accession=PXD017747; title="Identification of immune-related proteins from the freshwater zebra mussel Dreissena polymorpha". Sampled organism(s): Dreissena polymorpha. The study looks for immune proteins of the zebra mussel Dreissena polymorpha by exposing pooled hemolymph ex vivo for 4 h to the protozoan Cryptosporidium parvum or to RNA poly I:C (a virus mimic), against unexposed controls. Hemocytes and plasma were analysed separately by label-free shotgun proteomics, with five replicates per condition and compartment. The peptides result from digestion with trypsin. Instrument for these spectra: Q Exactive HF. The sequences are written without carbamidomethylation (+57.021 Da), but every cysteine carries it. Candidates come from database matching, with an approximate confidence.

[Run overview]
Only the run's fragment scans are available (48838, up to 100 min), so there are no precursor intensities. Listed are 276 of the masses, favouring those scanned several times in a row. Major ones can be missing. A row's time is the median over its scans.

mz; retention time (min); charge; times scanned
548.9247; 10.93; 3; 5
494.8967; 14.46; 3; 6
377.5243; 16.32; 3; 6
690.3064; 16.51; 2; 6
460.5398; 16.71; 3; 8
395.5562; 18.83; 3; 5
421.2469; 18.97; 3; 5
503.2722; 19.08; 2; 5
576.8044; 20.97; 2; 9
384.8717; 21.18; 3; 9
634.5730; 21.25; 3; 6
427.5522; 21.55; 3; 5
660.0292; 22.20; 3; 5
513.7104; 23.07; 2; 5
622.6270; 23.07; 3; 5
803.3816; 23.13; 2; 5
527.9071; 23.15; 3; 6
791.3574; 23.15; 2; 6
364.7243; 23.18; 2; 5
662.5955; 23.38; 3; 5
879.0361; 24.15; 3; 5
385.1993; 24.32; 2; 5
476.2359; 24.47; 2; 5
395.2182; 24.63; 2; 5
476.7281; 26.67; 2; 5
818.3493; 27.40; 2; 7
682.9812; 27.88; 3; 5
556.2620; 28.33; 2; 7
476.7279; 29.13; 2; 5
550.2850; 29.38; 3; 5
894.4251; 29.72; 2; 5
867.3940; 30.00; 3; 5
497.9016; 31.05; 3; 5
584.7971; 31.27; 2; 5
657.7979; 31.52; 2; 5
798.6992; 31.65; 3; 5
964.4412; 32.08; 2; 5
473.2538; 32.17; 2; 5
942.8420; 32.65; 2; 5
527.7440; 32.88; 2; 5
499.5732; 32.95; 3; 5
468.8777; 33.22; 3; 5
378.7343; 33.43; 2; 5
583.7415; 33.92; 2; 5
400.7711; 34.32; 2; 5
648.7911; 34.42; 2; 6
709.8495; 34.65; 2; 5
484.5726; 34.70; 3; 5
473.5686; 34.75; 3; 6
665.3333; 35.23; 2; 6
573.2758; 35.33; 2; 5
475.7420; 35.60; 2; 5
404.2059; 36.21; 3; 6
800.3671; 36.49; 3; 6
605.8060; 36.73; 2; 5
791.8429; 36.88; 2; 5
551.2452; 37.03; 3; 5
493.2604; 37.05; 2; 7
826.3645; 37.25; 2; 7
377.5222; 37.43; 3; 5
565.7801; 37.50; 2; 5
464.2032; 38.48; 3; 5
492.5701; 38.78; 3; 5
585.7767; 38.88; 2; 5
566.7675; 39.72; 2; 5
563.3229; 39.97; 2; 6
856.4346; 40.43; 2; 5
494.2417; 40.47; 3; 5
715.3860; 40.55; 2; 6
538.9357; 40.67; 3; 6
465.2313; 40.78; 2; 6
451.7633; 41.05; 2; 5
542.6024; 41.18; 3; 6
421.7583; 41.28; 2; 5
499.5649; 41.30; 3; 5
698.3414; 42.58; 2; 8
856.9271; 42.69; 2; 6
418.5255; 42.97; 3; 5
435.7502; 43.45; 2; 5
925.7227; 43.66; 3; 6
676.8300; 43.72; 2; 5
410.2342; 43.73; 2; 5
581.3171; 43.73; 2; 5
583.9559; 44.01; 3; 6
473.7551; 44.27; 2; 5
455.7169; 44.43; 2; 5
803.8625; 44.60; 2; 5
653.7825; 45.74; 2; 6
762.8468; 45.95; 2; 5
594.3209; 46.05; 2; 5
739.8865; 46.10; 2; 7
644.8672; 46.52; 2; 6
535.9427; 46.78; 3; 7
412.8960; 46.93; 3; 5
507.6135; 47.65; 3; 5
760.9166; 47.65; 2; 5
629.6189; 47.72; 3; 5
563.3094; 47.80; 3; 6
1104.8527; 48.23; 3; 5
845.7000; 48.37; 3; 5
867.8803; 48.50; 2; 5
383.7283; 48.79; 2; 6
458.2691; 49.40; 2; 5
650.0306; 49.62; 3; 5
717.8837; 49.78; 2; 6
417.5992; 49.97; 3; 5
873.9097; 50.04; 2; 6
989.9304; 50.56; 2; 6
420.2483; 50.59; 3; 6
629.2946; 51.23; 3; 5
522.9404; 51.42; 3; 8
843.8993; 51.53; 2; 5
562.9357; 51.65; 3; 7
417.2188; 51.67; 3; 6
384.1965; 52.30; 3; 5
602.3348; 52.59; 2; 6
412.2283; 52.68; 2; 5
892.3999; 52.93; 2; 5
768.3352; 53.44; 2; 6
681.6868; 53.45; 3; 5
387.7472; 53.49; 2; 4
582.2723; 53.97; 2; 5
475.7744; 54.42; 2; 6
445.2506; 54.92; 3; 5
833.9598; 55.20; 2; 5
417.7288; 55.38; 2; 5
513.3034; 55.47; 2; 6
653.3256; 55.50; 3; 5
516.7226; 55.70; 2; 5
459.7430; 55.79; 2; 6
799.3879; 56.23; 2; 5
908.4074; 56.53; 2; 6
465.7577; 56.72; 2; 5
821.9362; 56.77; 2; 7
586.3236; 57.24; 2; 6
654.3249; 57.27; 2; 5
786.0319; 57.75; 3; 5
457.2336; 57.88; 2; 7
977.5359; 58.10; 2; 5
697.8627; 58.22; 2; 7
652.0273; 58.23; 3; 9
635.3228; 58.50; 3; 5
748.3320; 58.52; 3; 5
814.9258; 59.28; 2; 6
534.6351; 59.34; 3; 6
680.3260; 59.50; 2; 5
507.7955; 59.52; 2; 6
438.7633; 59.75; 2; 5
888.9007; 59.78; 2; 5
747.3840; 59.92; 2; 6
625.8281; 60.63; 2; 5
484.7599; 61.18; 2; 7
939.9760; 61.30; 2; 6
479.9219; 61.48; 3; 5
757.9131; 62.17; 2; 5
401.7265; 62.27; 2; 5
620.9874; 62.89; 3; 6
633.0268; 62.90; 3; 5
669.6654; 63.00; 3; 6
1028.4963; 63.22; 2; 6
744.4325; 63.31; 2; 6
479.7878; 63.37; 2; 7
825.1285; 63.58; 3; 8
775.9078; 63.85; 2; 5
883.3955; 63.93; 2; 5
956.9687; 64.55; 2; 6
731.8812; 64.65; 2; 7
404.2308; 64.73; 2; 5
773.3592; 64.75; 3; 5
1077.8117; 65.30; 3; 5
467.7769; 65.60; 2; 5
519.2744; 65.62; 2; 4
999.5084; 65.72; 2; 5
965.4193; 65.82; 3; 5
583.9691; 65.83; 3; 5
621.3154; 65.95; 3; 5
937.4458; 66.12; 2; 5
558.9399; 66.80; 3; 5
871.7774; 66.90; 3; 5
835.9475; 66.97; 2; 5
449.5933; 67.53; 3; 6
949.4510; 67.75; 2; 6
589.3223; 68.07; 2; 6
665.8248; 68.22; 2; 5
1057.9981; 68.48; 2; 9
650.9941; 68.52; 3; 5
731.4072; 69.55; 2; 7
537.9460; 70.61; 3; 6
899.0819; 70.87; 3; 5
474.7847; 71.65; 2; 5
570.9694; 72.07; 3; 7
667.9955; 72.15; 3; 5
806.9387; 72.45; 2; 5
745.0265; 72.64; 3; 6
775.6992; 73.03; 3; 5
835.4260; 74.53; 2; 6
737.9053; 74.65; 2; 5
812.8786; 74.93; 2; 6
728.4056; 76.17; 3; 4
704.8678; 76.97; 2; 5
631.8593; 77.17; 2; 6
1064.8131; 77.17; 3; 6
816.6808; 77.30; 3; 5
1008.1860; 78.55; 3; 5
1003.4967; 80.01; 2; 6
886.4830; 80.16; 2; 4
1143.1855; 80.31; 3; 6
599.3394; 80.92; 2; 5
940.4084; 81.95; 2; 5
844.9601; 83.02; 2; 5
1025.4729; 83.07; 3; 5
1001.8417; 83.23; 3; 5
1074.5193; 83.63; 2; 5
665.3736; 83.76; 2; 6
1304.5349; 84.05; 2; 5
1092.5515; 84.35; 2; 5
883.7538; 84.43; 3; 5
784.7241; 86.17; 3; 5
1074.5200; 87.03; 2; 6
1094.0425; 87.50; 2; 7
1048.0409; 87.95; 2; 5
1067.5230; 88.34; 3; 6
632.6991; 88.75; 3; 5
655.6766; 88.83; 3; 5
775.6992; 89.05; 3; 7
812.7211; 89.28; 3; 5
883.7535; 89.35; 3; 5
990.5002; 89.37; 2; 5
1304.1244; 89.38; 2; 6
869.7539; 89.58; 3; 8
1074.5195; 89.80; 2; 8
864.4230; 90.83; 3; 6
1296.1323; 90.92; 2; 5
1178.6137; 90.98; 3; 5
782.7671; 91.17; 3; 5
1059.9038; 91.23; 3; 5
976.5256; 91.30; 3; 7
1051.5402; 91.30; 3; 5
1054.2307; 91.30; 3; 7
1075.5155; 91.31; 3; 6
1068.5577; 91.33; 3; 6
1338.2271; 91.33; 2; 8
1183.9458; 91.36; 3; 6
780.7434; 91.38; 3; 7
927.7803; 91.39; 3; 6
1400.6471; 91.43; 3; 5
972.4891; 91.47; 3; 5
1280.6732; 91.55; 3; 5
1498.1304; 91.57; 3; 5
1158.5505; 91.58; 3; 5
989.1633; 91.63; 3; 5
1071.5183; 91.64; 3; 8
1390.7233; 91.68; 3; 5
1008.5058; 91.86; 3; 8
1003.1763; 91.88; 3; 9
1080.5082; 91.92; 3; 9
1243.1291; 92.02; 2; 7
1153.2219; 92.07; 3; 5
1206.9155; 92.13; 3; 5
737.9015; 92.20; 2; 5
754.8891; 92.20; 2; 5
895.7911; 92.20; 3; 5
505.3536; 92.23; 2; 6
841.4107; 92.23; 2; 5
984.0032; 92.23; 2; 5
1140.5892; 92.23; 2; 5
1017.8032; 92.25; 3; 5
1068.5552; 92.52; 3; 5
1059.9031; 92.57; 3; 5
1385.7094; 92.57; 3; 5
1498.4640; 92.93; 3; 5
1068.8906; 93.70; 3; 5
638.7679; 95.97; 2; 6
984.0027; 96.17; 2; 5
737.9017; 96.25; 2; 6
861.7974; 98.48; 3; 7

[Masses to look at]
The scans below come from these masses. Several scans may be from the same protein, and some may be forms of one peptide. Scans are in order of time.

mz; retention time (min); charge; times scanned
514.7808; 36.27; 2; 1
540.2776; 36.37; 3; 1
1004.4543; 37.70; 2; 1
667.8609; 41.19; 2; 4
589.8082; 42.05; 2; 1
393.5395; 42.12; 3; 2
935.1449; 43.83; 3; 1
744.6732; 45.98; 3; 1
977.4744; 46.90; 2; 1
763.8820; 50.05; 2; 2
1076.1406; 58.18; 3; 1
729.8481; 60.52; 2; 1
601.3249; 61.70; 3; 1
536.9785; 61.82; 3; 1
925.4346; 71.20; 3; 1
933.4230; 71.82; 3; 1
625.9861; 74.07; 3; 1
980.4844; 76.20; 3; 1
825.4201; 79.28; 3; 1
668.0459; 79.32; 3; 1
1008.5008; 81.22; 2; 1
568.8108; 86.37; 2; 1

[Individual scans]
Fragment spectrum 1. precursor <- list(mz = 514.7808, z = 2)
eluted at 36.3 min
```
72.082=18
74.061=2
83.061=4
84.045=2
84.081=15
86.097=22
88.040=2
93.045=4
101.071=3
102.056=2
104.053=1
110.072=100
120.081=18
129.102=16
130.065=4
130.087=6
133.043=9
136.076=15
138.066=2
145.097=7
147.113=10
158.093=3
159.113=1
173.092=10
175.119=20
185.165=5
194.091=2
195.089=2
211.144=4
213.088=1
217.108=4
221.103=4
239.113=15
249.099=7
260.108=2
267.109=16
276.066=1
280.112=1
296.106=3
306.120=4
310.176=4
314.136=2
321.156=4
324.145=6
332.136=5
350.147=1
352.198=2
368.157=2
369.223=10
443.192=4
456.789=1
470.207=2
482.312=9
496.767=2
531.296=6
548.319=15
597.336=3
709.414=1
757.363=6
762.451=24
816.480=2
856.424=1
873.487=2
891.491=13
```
Best hit: HETIPLYR [99%]
Protein: F5/8 type C domain-containing protein (DPMN_003957, A0A9D4MPW6)
Peak assignments: 175.119 = y1+ | 548.319 = y4+ | 762.451 = y6+ | 891.491 = y7+ | 267.109 = b2+ | 368.157 = b3+ | 158.093 = y1-NH3+ | 321.156 = y2-NH3+ | 531.296 = y4-NH3+ | 873.487 = y7-H2O+ | 249.099 = b2-H2O+ | 350.147 = b3-H2O+ | 239.113 = a2+ | 211.144 = IP internal | 74.061 = immonium T | 84.045 = immonium E-H2O | 86.097 = immonium L/I | 102.056 = immonium E | 110.072 = immonium H | 136.076 = immonium Y

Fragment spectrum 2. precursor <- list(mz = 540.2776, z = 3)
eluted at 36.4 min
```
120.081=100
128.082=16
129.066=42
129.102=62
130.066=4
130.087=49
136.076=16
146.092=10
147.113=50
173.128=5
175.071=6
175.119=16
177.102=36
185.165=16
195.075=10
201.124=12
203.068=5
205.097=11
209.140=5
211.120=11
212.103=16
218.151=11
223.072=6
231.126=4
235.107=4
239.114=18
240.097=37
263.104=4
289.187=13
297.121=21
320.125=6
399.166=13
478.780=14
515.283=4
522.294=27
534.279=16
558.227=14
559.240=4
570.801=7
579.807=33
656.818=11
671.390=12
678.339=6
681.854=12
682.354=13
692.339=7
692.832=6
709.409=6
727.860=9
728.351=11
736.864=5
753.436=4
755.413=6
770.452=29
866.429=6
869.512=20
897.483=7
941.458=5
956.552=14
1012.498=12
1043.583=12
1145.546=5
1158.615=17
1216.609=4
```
Best hit: QQGFDSSVVRPEAAK [75%]
Peak assignments: 147.113 = y1+ | 218.151 = y2+ | 289.187 = y3+ | 515.283 = y5+ | 671.390 = y6+ | 770.452 = y7+ | 869.512 = y8+ | 956.552 = y9+ | 478.780 = y9++ | 1043.583 = y10+ | 522.294 = y10++ | 1158.615 = y11+ | 579.807 = y11++ | 681.854 = y13++ | 736.864 = b14++ | 129.102 = y1-H2O+ | 130.087 = y1-NH3+ | 201.124 = y2-NH3+ | 570.801 = y11-H2O++ | 239.114 = b2-H2O+ | 240.097 = b2-NH3+ | 297.121 = b3-NH3+ | 558.227 = b5-H2O+ | 656.818 = b12-H2O++ | 692.339 = b13-H2O++ | 692.832 = b13-NH3++ | 727.860 = b14-H2O++ | 728.351 = b14-NH3++ | 534.279 = precursor-H2O+++ | 175.071 = SS internal | 177.102 = GF-CO internal | 203.068 = DS internal | 205.097 = GF internal | 235.107 = FD-CO internal | 263.104 = FD internal | 320.125 = GFD internal | 120.081 = immonium F | 682.354 = y13++ M+1

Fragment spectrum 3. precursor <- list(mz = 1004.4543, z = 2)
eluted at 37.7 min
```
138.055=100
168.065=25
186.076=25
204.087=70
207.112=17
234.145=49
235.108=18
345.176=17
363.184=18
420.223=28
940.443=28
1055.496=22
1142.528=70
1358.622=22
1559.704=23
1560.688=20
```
Best hit: AYGGVSNSESGGAGTSYVESK picked at isotope +1 [90%]
Protein: F5/8 type C domain-containing protein (DPMN_003957, A0A9D4MPW6)
Peak assignments: 234.145 = y2+ | 363.184 = y3+ | 1055.496 = y11+ | 1142.528 = y12+ | 1358.622 = y14+ | 1559.704 = y16+ | 235.108 = b2+ | 345.176 = y3-H2O+ | 207.112 = a2+

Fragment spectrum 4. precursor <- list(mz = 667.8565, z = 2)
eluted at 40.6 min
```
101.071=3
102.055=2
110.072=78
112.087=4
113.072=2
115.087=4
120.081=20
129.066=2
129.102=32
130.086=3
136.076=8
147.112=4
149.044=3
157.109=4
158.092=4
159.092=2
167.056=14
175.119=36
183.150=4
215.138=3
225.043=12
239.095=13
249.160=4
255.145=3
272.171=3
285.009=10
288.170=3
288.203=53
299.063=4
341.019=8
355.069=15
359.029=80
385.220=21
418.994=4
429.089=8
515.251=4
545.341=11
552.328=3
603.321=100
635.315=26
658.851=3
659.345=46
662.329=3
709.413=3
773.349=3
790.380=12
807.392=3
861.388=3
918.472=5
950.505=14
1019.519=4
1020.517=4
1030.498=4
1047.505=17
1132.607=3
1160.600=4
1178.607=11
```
Best hit: RLDEFEKELR [99%]
Protein: Uncharacterized protein (DPMN_066041, A0A9D4BUP2)
Peak assignments: 175.119 = y1+ | 288.203 = y2+ | 545.341 = y4+ | 950.505 = y7+ | 1178.607 = y9+ | 385.220 = b3+ | 790.380 = b6+ | 918.472 = b7+ | 1047.505 = b8+ | 1160.600 = b9+ | 157.109 = y1-H2O+ | 158.092 = y1-NH3+ | 773.349 = b6-NH3+ | 1030.498 = b8-NH3+ | 515.251 = b8-H2O++ | 1019.519 = a8+ | 1132.607 = a9+ | 658.851 = precursor-H2O++ | 659.345 = precursor-NH3++ | 102.055 = immonium E | 112.087 = immonium R-NH3 | 120.081 = immonium F | 1020.517 = a8+ M+1

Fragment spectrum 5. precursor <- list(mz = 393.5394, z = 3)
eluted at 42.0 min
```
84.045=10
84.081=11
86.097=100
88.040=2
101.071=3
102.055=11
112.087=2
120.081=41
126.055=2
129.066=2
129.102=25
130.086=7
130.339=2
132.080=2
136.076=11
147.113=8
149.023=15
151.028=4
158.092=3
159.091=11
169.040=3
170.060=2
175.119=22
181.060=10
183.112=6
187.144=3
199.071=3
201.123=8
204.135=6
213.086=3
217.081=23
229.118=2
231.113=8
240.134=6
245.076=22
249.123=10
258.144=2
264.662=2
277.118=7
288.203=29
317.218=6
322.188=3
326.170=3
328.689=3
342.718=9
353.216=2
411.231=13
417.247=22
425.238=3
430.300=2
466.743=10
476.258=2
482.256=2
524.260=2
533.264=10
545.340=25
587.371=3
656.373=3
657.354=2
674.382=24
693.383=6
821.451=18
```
Relative to scan 4, this peptide measures about 156.10 Da lighter. The peaks in common include that scan's y1+, y2+ and y4+. Moved by the same mass: scan 4's b3+ to 229.118 (b2+ here).
Best hit: LDEFEKELR [99%]
Protein: Uncharacterized protein (DPMN_066041, A0A9D4BUP2)
Peak assignments: 175.119 = y1+ | 288.203 = y2+ | 417.247 = y3+ | 545.340 = y4+ | 674.382 = y5+ | 821.451 = y6+ | 411.231 = y6++ | 533.264 = y8++ | 229.118 = b2+ | 158.092 = y1-NH3+ | 264.662 = y4-NH3++ | 656.373 = y5-H2O+ | 657.354 = y5-NH3+ | 328.689 = y5-H2O++ | 466.743 = y7-H2O++ | 524.260 = y8-H2O++ | 201.123 = a2+ | 217.081 = DE-CO internal | 240.134 = EK-H2O internal | 245.076 = DE internal | 249.123 = EF-CO internal | 258.144 = EK internal | 277.118 = EF internal | 84.045 = immonium E-H2O | 84.081 = immonium K-NH3 | 86.097 = immonium L/I | 88.040 = immonium D | 102.055 = immonium E | 112.087 = immonium R-NH3 | 120.081 = immonium F

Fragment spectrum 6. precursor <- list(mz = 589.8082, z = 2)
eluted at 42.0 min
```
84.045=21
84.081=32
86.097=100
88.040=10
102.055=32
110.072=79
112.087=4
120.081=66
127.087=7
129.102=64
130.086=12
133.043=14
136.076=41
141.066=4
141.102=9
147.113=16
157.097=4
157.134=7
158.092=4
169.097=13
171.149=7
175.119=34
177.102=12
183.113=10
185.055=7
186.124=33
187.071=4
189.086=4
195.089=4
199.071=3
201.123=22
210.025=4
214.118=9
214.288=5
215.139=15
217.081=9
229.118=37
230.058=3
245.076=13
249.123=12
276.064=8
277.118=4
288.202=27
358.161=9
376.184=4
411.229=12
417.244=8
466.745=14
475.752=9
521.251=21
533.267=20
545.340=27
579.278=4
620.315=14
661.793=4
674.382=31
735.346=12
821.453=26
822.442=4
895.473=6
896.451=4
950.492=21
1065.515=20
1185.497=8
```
The same neutral mass as scan 5, in a different charge state and at about the same time. The peaks in common include that scan's y1+, y2+, y3+, y4+, y5+, y6+, y6++ and y8++.
Best hit: LDEFEKELR [99%]
Protein: Uncharacterized protein (DPMN_066041, A0A9D4BUP2)
Peak assignments: 175.119 = y1+ | 288.202 = y2+ | 417.244 = y3+ | 545.340 = y4+ | 674.382 = y5+ | 821.453 = y6+ | 411.229 = y6++ | 950.492 = y7+ | 475.752 = y7++ | 1065.515 = y8+ | 533.267 = y8++ | 229.118 = b2+ | 358.161 = b3+ | 158.092 = y1-NH3+ | 466.745 = y7-H2O++ | 201.123 = a2+ | 217.081 = DE-CO internal | 245.076 = DE internal | 249.123 = EF-CO internal | 277.118 = EF internal | 84.045 = immonium E-H2O | 84.081 = immonium K-NH3 | 86.097 = immonium L/I | 88.040 = immonium D | 102.055 = immonium E | 112.087 = immonium R-NH3 | 120.081 = immonium F

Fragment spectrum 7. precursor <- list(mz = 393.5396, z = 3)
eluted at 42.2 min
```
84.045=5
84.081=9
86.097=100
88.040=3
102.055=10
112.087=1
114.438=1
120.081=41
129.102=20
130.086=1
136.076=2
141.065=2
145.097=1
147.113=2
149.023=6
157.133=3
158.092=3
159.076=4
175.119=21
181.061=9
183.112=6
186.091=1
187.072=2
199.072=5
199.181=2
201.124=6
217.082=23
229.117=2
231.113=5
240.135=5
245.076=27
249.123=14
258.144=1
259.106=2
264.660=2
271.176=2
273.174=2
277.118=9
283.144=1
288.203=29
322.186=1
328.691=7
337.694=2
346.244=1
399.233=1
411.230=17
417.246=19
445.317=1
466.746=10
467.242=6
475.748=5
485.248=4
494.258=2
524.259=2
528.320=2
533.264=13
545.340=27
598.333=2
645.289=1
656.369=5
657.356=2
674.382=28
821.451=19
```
Same precursor as scan 5 and at about the same time. Recurring here: scan 5's y1+, y2+, y3+, y4+, y5+, y6+, y6++ and y8++.
Best hit: LDEFEKELR [99%]
Protein: Uncharacterized protein (DPMN_066041, A0A9D4BUP2)
Peak assignments: 175.119 = y1+ | 288.203 = y2+ | 417.246 = y3+ | 545.340 = y4+ | 273.174 = y4++ | 674.382 = y5+ | 337.694 = y5++ | 821.451 = y6+ | 411.230 = y6++ | 475.748 = y7++ | 533.264 = y8++ | 229.117 = b2+ | 158.092 = y1-NH3+ | 271.176 = y2-NH3+ | 399.233 = y3-H2O+ | 264.660 = y4-NH3++ | 656.369 = y5-H2O+ | 657.356 = y5-NH3+ | 328.691 = y5-H2O++ | 466.746 = y7-H2O++ | 467.242 = y7-NH3++ | 524.259 = y8-H2O++ | 201.124 = a2+ | 217.082 = DE-CO internal | 240.135 = EK-H2O internal | 245.076 = DE internal | 249.123 = EF-CO internal | 258.144 = EK internal | 259.106 = EF-H2O internal | 277.118 = EF internal | 84.045 = immonium E-H2O | 84.081 = immonium K-NH3 | 86.097 = immonium L/I | 88.040 = immonium D | 102.055 = immonium E | 112.087 = immonium R-NH3 | 120.081 = immonium F

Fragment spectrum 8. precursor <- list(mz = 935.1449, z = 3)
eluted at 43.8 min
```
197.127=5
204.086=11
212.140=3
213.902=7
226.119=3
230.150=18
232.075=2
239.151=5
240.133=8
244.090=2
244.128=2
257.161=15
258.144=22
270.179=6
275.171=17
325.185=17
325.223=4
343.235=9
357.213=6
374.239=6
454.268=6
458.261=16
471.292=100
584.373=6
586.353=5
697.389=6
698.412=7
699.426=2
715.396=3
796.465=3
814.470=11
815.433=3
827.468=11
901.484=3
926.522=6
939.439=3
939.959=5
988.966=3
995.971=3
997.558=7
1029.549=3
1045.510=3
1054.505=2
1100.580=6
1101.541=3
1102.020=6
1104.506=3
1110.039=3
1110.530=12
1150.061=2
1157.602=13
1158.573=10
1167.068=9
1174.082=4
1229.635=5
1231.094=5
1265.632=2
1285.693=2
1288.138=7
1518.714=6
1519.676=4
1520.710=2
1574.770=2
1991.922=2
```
Best hit: TKLDKEVSQAESSDKCAVENIPVQK [75%]
Peak assignments: 275.171 = y2+ | 374.239 = y3+ | 471.292 = y4+ | 584.373 = y5+ | 698.412 = y6+ | 827.468 = y7+ | 926.522 = y8+ | 997.558 = y9+ | 1157.602 = y10+ | 1285.693 = y11+ | 1574.770 = y14+ | 1231.094 = y22++ | 230.150 = b2+ | 343.235 = b3+ | 458.261 = b4+ | 586.353 = b5+ | 715.396 = b6+ | 814.470 = b7+ | 901.484 = b8+ | 1029.549 = b9+ | 1100.580 = b10+ | 1229.635 = b11+ | 1518.714 = b14+ | 939.439 = b17++ | 988.966 = b18++ | 1110.530 = b20++ | 1167.068 = b21++ | 257.161 = y2-H2O+ | 258.144 = y2-NH3+ | 357.213 = y3-NH3+ | 454.268 = y4-NH3+ | 212.140 = b2-H2O+ | 325.223 = b3-H2O+ | 697.389 = b6-H2O+ | 796.465 = b7-H2O+ | 1101.541 = b20-H2O++ | 1102.020 = b20-NH3++ | 1158.573 = b21-NH3++ | 197.127 = PV internal | 232.075 = CA internal | 244.090 = EN internal | 244.128 = DK internal | 325.185 = NIP internal

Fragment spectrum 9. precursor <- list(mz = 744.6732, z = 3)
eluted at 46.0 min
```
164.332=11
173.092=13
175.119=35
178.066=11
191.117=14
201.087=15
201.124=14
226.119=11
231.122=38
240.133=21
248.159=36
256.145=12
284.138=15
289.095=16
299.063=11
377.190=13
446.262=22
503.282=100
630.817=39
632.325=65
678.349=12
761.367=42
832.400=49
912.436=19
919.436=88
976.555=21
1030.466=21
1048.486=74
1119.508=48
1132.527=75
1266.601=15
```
Best hit: EKHPWCQFAESAEEGPTTK [99%]
Protein: Beta-ureidopropionase (DPMN_001585, A0A9D4RQZ1)
Peak assignments: 248.159 = y2+ | 446.262 = y4+ | 503.282 = y5+ | 632.325 = y6+ | 761.367 = y7+ | 832.400 = y8+ | 919.436 = y9+ | 1048.486 = y10+ | 1119.508 = y11+ | 1266.601 = y12+ | 678.349 = b5+ | 1030.466 = y10-H2O+ | 240.133 = b2-H2O+ | 377.190 = b3-H2O+ | 173.092 = AE-CO internal | 201.087 = AE internal | 256.145 = PW-CO internal | 284.138 = PW internal | 289.095 = CQ internal

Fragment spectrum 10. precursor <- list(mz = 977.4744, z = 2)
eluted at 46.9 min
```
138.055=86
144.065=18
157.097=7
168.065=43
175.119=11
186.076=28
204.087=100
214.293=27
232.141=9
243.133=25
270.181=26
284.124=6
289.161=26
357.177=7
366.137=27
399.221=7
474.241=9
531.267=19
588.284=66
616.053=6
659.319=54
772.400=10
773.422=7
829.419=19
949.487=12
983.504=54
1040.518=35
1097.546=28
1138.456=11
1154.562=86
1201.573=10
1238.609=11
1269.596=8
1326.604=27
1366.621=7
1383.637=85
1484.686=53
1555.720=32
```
Best hit: GVIEATGGDGGGPGGLAGGGGAGGR [99%]
Protein: F5/8 type C domain-containing protein (DPMN_003957, A0A9D4MPW6)
Peak assignments: 175.119 = y1+ | 232.141 = y2+ | 289.161 = y3+ | 474.241 = y6+ | 531.267 = y7+ | 588.284 = y8+ | 659.319 = y9+ | 772.400 = y10+ | 829.419 = y11+ | 983.504 = y13+ | 1040.518 = y14+ | 1097.546 = y15+ | 1154.562 = y16+ | 1269.596 = y17+ | 1326.604 = y18+ | 1383.637 = y19+ | 1484.686 = y20+ | 1555.720 = y21+ | 157.097 = b2+ | 270.181 = b3+ | 399.221 = b4+ | 1366.621 = y19-NH3+ | 243.133 = IE internal

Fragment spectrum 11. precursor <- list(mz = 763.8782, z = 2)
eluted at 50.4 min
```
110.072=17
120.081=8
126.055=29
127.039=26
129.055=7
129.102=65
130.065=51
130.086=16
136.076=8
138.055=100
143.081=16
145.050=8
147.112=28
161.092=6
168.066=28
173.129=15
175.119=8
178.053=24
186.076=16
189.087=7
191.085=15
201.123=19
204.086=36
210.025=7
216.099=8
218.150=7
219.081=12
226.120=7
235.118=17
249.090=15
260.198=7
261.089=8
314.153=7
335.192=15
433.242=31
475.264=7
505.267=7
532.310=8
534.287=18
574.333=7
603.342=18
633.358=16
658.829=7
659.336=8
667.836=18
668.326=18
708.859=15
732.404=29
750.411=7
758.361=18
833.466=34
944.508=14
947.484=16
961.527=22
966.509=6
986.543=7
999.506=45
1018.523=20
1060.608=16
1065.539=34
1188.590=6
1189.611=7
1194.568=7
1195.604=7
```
Best hit: ISMEGGSNFAVTNAK picked at isotope +1 [90%]
Protein: F5/8 type C domain-containing protein (DPMN_003957, A0A9D4MPW6)
Peak assignments: 147.112 = y1+ | 218.150 = y2+ | 433.242 = y4+ | 532.310 = y5+ | 603.342 = y6+ | 750.411 = y7+ | 1065.539 = y11+ | 201.123 = b2+ | 1194.568 = b12+ | 129.102 = y1-H2O+ | 130.086 = y1-NH3+ | 732.404 = y7-H2O+ | 314.153 = b3-H2O+ | 173.129 = a2+ | 120.081 = immonium F

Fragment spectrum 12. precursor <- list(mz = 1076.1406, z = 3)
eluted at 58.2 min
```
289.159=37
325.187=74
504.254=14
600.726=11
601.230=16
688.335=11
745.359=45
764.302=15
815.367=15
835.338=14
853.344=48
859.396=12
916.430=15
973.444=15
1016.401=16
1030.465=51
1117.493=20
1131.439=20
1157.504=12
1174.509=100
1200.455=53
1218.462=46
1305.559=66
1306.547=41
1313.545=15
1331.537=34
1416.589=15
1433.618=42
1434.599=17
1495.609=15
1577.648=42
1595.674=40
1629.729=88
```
Best hit: SGYHSSYAYDSIYTPVQMGSGGGNGPSSQGGR picked at isotope +2 [99%]
Protein: F5/8 type C domain-containing protein (DPMN_003957, A0A9D4MPW6)
Peak assignments: 289.159 = y3+ | 504.254 = y5+ | 688.335 = y7+ | 745.359 = y8+ | 859.396 = y9+ | 916.430 = y10+ | 973.444 = y11+ | 1030.465 = y12+ | 1117.493 = y13+ | 1174.509 = y14+ | 1305.559 = y15+ | 1433.618 = y16+ | 1629.729 = y18+ | 815.367 = y18++ | 853.344 = b8+ | 1016.401 = b9+ | 1131.439 = b10+ | 1218.462 = b11+ | 1331.537 = b12+ | 1595.674 = b14+ | 1157.504 = y14-NH3+ | 1416.589 = y16-NH3+ | 601.230 = b6-H2O+ | 764.302 = b7-H2O+ | 835.338 = b8-H2O+ | 1200.455 = b11-H2O+ | 600.726 = b11-H2O++ | 1313.545 = b12-H2O+ | 1577.648 = b14-H2O+ | 325.187 = PVQ internal

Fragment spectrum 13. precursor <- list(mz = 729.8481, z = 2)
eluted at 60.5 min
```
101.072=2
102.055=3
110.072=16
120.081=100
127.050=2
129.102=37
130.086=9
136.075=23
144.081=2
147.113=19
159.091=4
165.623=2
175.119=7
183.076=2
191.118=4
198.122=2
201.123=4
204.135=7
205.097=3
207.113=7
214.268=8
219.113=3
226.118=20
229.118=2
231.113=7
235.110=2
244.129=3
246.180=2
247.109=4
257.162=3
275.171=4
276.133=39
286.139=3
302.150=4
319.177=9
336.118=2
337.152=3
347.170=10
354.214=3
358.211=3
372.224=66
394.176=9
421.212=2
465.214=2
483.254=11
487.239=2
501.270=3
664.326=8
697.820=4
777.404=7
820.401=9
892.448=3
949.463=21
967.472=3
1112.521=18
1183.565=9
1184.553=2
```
Best hit: AGFAYGDIYEPQK [99%]
Protein: F5/8 type C domain-containing protein (DPMN_003957, A0A9D4MPW6)
Peak assignments: 147.113 = y1+ | 275.171 = y2+ | 372.224 = y3+ | 501.270 = y4+ | 664.326 = y5+ | 777.404 = y6+ | 892.448 = y7+ | 949.463 = y8+ | 1112.521 = y9+ | 1183.565 = y10+ | 276.133 = b3+ | 347.170 = b4+ | 129.102 = y1-H2O+ | 130.086 = y1-NH3+ | 257.162 = y2-H2O+ | 354.214 = y3-H2O+ | 483.254 = y4-H2O+ | 101.072 = a2+ | 319.177 = a4+ | 191.118 = FA-CO internal | 198.122 = PQ-CO internal | 201.123 = DI-CO internal | 205.097 = GF internal | 219.113 = FA internal | 226.118 = PQ internal | 229.118 = DI internal | 286.139 = GDI internal | 336.118 = YGD internal | 102.055 = immonium E | 120.081 = immonium F | 136.075 = immonium Y

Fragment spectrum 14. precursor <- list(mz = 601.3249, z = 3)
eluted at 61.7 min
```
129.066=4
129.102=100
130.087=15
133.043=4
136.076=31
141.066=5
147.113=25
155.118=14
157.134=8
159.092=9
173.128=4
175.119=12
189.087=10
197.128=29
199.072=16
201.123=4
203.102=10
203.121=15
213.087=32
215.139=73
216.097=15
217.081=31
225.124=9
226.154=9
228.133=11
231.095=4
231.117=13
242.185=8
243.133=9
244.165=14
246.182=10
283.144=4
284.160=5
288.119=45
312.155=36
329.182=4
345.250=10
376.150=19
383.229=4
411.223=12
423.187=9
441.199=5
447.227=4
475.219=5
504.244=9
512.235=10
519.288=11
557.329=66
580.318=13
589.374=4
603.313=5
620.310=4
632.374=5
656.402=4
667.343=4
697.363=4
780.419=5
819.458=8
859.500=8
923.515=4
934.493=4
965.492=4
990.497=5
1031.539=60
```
Best hit: ELSEAIKPDYVPDVVK [99%]
Protein: Beta-ureidopropionase (DPMN_001585, A0A9D4RQZ1)
Peak assignments: 147.113 = y1+ | 246.182 = y2+ | 345.250 = y3+ | 173.128 = y3++ | 557.329 = y5+ | 656.402 = y6+ | 819.458 = y7+ | 934.493 = y8+ | 1031.539 = y9+ | 580.318 = y10++ | 780.419 = y14++ | 243.133 = b2+ | 129.102 = y1-H2O+ | 130.087 = y1-NH3+ | 225.124 = b2-H2O+ | 312.155 = b3-H2O+ | 441.199 = b4-H2O+ | 512.235 = b5-H2O+ | 965.492 = b9-H2O+ | 215.139 = a2+ | 189.087 = SE-CO internal | 197.128 = VP internal | 199.072 = SE-H2O internal | 201.123 = LS internal | 213.087 = PD internal | 217.081 = SE internal | 226.154 = KP internal | 242.185 = IK internal | 288.119 = SEA internal | 376.150 = PDY internal | 411.223 = VPDV internal | 475.219 = PDYV internal | 504.244 = KPDY internal | 136.076 = immonium Y

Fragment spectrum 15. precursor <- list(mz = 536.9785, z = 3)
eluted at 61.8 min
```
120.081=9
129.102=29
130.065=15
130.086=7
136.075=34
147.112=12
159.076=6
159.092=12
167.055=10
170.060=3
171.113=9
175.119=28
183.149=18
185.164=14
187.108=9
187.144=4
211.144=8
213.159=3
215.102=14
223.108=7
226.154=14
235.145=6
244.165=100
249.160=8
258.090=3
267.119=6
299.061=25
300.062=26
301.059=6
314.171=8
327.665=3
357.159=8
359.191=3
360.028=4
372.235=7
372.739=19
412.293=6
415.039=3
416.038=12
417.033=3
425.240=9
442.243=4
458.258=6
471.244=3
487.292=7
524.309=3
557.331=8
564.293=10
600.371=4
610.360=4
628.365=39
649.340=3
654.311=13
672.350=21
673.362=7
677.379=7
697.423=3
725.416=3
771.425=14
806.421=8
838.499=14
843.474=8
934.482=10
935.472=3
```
Best hit: KVAISEPLVDVVDPK [99%]
Protein: type I protein arginine methyltransferase (DPMN_001207, A0A9D4MKI6)
Peak assignments: 147.112 = y1+ | 244.165 = y2+ | 359.191 = y3+ | 458.258 = y4+ | 557.331 = y5+ | 672.350 = y6+ | 771.425 = y7+ | 412.293 = b4+ | 628.365 = b6+ | 725.416 = b7+ | 838.499 = b8+ | 129.102 = y1-H2O+ | 130.086 = y1-NH3+ | 226.154 = y2-H2O+ | 211.144 = b2-NH3+ | 610.360 = b6-H2O+ | 600.371 = a6+ | 697.423 = a7+ | 314.171 = VDV internal | 425.240 = PLVD internal | 524.309 = PLVDV internal

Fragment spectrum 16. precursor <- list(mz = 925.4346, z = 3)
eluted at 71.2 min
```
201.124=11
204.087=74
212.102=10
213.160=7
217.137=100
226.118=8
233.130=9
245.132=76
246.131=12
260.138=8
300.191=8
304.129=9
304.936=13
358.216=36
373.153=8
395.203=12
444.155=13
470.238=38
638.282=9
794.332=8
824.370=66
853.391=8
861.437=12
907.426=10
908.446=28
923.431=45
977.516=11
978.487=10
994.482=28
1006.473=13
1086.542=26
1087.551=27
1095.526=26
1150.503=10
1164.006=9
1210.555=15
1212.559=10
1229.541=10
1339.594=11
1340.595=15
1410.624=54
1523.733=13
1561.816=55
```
Best hit: MLLVDNN[+0.9840]GQHQIAEDTAVWNEGYR [60%]; or MLLVDN[+0.9840]NGQHQIAEDTAVWNEGYR [15%]; or MLLVDNNGQHQIAEDTAVWNEGYR picked at isotope +1 [5%]
Either deamidation, or the instrument picked a heavier isotope.
Protein: F5/8 type C domain-containing protein (DPMN_003957, A0A9D4MPW6), if the peptide is right
Peak assignments under the best match: 395.203 = y3+ | 638.282 = y5+ | 824.370 = y6+ | 923.431 = y7+ | 994.482 = y8+ | 1095.526 = y9+ | 1210.555 = y10+ | 1339.594 = y11+ | 1410.624 = y12+ | 1523.733 = y13+ | 245.132 = b2+ | 358.216 = b3+ | 1150.503 = y20-H2O++ | 217.137 = a2+ | 213.160 = LV internal | 1340.595 = y11+ M+1

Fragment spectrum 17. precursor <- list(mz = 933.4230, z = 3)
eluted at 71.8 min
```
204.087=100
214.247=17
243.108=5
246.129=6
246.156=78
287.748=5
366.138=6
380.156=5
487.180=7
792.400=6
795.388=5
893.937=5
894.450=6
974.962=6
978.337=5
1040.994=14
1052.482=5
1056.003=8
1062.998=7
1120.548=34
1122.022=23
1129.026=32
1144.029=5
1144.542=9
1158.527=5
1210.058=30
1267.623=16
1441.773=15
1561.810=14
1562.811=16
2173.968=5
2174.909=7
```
Best hit: not identified

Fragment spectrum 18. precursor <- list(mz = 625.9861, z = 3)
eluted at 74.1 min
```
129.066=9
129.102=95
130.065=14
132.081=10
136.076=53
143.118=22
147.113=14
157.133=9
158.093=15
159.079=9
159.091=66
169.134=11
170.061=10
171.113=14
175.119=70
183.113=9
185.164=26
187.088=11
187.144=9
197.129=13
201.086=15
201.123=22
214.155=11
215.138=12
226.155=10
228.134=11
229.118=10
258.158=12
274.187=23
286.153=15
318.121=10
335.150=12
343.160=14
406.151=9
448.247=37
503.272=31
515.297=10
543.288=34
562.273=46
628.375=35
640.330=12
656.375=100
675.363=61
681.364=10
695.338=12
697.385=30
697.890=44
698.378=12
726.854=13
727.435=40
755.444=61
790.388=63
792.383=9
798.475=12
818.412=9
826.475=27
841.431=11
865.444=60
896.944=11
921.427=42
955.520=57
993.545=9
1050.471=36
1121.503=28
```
Best hit: TRDGLLVAEMDLNLCR [99%]
Protein: Beta-ureidopropionase (DPMN_001585, A0A9D4RQZ1)
Peak assignments: 175.119 = y1+ | 335.150 = y2+ | 562.273 = y4+ | 675.363 = y5+ | 790.388 = y6+ | 921.427 = y7+ | 1050.471 = y8+ | 1121.503 = y9+ | 258.158 = b2+ | 543.288 = b5+ | 656.375 = b6+ | 755.444 = b7+ | 826.475 = b8+ | 955.520 = b9+ | 158.093 = y1-NH3+ | 318.121 = y2-NH3+ | 515.297 = a5+ | 628.375 = a6+ | 143.118 = GL-CO internal | 171.113 = GL internal | 201.086 = AE internal | 201.123 = DL-CO internal | 228.134 = LN internal | 229.118 = DL internal | 343.160 = DLN internal

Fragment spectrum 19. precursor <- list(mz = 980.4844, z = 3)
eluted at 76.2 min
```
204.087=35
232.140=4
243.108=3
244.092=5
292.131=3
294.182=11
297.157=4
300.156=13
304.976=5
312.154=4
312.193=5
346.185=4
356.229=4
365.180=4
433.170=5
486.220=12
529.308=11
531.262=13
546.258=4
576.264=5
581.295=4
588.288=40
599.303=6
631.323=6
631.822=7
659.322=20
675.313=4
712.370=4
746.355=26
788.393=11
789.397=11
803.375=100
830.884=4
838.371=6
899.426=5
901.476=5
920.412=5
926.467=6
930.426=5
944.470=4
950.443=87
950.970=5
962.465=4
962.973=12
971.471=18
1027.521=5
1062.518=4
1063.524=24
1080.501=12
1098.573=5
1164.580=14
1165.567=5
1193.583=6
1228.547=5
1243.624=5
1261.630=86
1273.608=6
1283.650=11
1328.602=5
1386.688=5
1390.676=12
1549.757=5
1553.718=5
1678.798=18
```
Best hit: GEGELLGGKPYGDLYEPTLFGSAGGGAGGGR [90%]
Protein: F5/8 type C domain-containing protein (DPMN_003957, A0A9D4MPW6)
Peak assignments: 232.140 = y2+ | 346.185 = y4+ | 531.262 = y7+ | 588.288 = y8+ | 659.322 = y9+ | 746.355 = y10+ | 803.375 = y11+ | 950.443 = y12+ | 1063.524 = y13+ | 1164.580 = y14+ | 1261.630 = y15+ | 631.323 = y15++ | 1390.676 = y16+ | 1553.718 = y17+ | 244.092 = b3+ | 486.220 = b5+ | 599.303 = b6+ | 1273.608 = b13+ | 1386.688 = b14+ | 1549.757 = b15+ | 1678.798 = b16+ | 1243.624 = y15-H2O+ | 581.295 = b6-H2O+ | 930.426 = b18-NH3++ | 243.108 = AGGG internal | 292.131 = FGS internal | 294.182 = PTL-H2O internal | 300.156 = GEL internal | 312.193 = PTL internal | 356.229 = LGGK internal | 433.170 = PYGD internal | 546.258 = PYGDL internal | 631.822 = y15++ M+1

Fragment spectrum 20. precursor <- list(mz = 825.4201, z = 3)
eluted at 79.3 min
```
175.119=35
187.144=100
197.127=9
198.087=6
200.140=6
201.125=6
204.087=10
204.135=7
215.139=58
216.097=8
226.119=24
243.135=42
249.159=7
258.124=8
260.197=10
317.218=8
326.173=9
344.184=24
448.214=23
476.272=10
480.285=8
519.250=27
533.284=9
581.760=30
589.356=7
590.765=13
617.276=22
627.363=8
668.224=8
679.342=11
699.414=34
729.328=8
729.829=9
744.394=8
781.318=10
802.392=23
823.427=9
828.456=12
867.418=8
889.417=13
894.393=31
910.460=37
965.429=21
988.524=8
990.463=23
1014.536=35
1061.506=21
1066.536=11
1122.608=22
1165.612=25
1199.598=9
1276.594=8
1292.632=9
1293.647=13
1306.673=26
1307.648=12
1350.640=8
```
Best hit: DDNHGEILANTAVVISNTGAYLGK picked at isotope +2 [90%]
Protein: Beta-ureidopropionase (DPMN_001585, A0A9D4RQZ1)
Peak assignments: 204.135 = y2+ | 317.218 = y3+ | 480.285 = y4+ | 823.427 = y8+ | 910.460 = y9+ | 1122.608 = y11+ | 668.224 = b6+ | 781.318 = b7+ | 894.393 = b8+ | 965.429 = b9+ | 590.765 = b11++ | 1350.640 = b13+ | 581.760 = b11-H2O++ | 617.276 = b12-H2O++

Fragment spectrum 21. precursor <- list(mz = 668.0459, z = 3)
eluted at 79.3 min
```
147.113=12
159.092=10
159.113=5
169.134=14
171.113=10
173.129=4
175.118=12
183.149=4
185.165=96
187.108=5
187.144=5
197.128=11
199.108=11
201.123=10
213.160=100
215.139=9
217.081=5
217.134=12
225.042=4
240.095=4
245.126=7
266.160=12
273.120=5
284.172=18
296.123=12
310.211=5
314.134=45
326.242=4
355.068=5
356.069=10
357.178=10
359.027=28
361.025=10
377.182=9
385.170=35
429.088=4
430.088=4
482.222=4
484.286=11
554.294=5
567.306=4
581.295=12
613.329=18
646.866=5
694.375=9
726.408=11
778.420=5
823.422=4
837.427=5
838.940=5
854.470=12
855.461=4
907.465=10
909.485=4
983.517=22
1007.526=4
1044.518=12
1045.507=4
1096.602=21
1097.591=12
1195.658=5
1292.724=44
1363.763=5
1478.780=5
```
Best hit: IVIPTDAPVLEQIESLHK [99%]
Protein: Beta-ureidopropionase (DPMN_001585, A0A9D4RQZ1)
Peak assignments: 147.113 = y1+ | 284.172 = y2+ | 484.286 = y4+ | 613.329 = y5+ | 726.408 = y6+ | 854.470 = y7+ | 983.517 = y8+ | 1096.602 = y9+ | 1195.658 = y10+ | 1292.724 = y11+ | 646.866 = y11++ | 1363.763 = y12+ | 1478.780 = y13+ | 838.940 = y15++ | 213.160 = b2+ | 326.242 = b3+ | 266.160 = y2-H2O+ | 185.165 = a2+ | 169.134 = PV-CO internal | 171.113 = PT-CO internal | 173.129 = SL-CO internal | 197.128 = PV internal | 199.108 = PT internal | 201.123 = SL internal | 217.081 = TD internal | 296.123 = PTD-H2O internal | 310.211 = VIP internal | 314.134 = PTD internal | 385.170 = PTDA internal | 482.222 = PTDAP internal | 581.295 = PTDAPV internal

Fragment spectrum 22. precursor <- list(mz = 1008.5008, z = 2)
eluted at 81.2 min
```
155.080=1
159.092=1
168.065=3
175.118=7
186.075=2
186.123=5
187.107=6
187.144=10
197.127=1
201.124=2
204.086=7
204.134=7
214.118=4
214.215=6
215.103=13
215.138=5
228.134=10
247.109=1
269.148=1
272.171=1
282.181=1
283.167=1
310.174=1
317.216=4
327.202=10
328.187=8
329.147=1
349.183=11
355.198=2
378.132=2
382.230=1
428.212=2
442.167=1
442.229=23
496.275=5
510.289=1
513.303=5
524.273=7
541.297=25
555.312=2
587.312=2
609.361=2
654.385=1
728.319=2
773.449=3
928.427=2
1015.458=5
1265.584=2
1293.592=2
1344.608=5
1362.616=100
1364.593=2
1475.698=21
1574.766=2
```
Best hit: DVLNVIPSYSSLTYDSSR [99%]
Protein: F5/8 type C domain-containing protein (DPMN_003957, A0A9D4MPW6)
Peak assignments: 175.118 = y1+ | 349.183 = y3+ | 728.319 = y6+ | 928.427 = y8+ | 1015.458 = y9+ | 1362.616 = y12+ | 1475.698 = y13+ | 1574.766 = y14+ | 215.103 = b2+ | 328.187 = b3+ | 442.229 = b4+ | 541.297 = b5+ | 654.385 = b6+ | 1344.608 = y12-H2O+ | 310.174 = b3-H2O+ | 524.273 = b5-NH3+ | 187.107 = a2+ | 513.303 = a5+ | 186.123 = NV-CO internal | 187.144 = LT-CO internal | 197.127 = LT-H2O internal | 201.124 = SL internal | 214.118 = NV internal | 215.138 = LT internal | 228.134 = LN internal | 327.202 = VLN internal

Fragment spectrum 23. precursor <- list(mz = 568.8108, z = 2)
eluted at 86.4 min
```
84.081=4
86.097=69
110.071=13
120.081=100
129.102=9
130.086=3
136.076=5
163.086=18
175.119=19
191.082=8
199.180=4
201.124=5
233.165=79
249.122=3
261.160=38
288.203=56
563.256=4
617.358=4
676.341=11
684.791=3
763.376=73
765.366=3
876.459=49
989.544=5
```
Best hit: FLISLCDIR [99%]
Protein: Uncharacterized protein (DPMN_141102, A0A9D4G8U5)
Peak assignments: 175.119 = y1+ | 288.203 = y2+ | 563.256 = y4+ | 676.341 = y5+ | 763.376 = y6+ | 876.459 = y7+ | 989.544 = y8+ | 261.160 = b2+ | 233.165 = a2+ | 201.124 = IS internal | 86.097 = immonium L/I | 120.081 = immonium F

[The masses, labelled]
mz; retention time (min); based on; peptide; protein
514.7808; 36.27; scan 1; HETIPLYR; F5/8 type C domain-containing protein (A0A9D4MPW6)
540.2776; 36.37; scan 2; QQGFDSSVVRPEAAK (uncertain); -
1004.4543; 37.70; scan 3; AYGGVSNSESGGAGTSYVESK picked at isotope +1; F5/8 type C domain-containing protein (A0A9D4MPW6)
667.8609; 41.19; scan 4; RLDEFEKELR; Uncharacterized protein (A0A9D4BUP2)
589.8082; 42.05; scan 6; LDEFEKELR; Uncharacterized protein (A0A9D4BUP2)
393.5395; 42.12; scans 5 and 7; LDEFEKELR; Uncharacterized protein (A0A9D4BUP2)
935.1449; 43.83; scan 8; TKLDKEVSQAESSDKCAVENIPVQK (uncertain); -
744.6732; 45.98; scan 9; EKHPWCQFAESAEEGPTTK; Beta-ureidopropionase (A0A9D4RQZ1)
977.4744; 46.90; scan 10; GVIEATGGDGGGPGGLAGGGGAGGR; F5/8 type C domain-containing protein (A0A9D4MPW6)
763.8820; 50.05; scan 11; ISMEGGSNFAVTNAK picked at isotope +1; F5/8 type C domain-containing protein (A0A9D4MPW6)
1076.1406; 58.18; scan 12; SGYHSSYAYDSIYTPVQMGSGGGNGPSSQGGR picked at isotope +2; F5/8 type C domain-containing protein (A0A9D4MPW6)
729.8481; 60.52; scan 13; AGFAYGDIYEPQK; F5/8 type C domain-containing protein (A0A9D4MPW6)
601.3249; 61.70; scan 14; ELSEAIKPDYVPDVVK; Beta-ureidopropionase (A0A9D4RQZ1)
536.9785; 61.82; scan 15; KVAISEPLVDVVDPK; type I protein arginine methyltransferase (A0A9D4MKI6)
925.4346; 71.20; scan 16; MLLVDNN[+0.9840]GQHQIAEDTAVWNEGYR (uncertain); F5/8 type C domain-containing protein (A0A9D4MPW6), if the peptide is right
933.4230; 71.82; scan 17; unknown; -
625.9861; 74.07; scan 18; TRDGLLVAEMDLNLCR; Beta-ureidopropionase (A0A9D4RQZ1)
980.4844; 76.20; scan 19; GEGELLGGKPYGDLYEPTLFGSAGGGAGGGR; F5/8 type C domain-containing protein (A0A9D4MPW6)
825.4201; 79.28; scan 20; DDNHGEILANTAVVISNTGAYLGK picked at isotope +2; Beta-ureidopropionase (A0A9D4RQZ1)
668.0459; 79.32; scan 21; IVIPTDAPVLEQIESLHK; Beta-ureidopropionase (A0A9D4RQZ1)
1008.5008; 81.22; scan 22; DVLNVIPSYSSLTYDSSR; F5/8 type C domain-containing protein (A0A9D4MPW6)
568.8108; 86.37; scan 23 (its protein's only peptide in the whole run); FLISLCDIR; Uncharacterized protein (A0A9D4G8U5) (rests on one peptide)

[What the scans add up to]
- Scans 1, 3, 10, 11, 12, 13, 19 and 22: 8 peptides of F5/8 type C domain-containing protein (DPMN_003957, A0A9D4MPW6). These scans cover residues 2280-2310, 2755-2767, 2915-2932, 3101-3115, 3696-3703, 4277-4301, 4318-4338 and 4610-4641 of its 4935 residues. Scan 16 may belong here too.
- Scans 4, 5, 6 and 7: 2 peptides of Uncharacterized protein (DPMN_066041, A0A9D4BUP2). These scans cover residues 13-22 of its 233 residues.
- Scans 9, 14, 18, 20 and 21: 5 peptides of Beta-ureidopropionase (DPMN_001585, A0A9D4RQZ1). These scans cover residues 80-97, 130-148, 169-192, 332-347 and 367-382 of its 384 residues.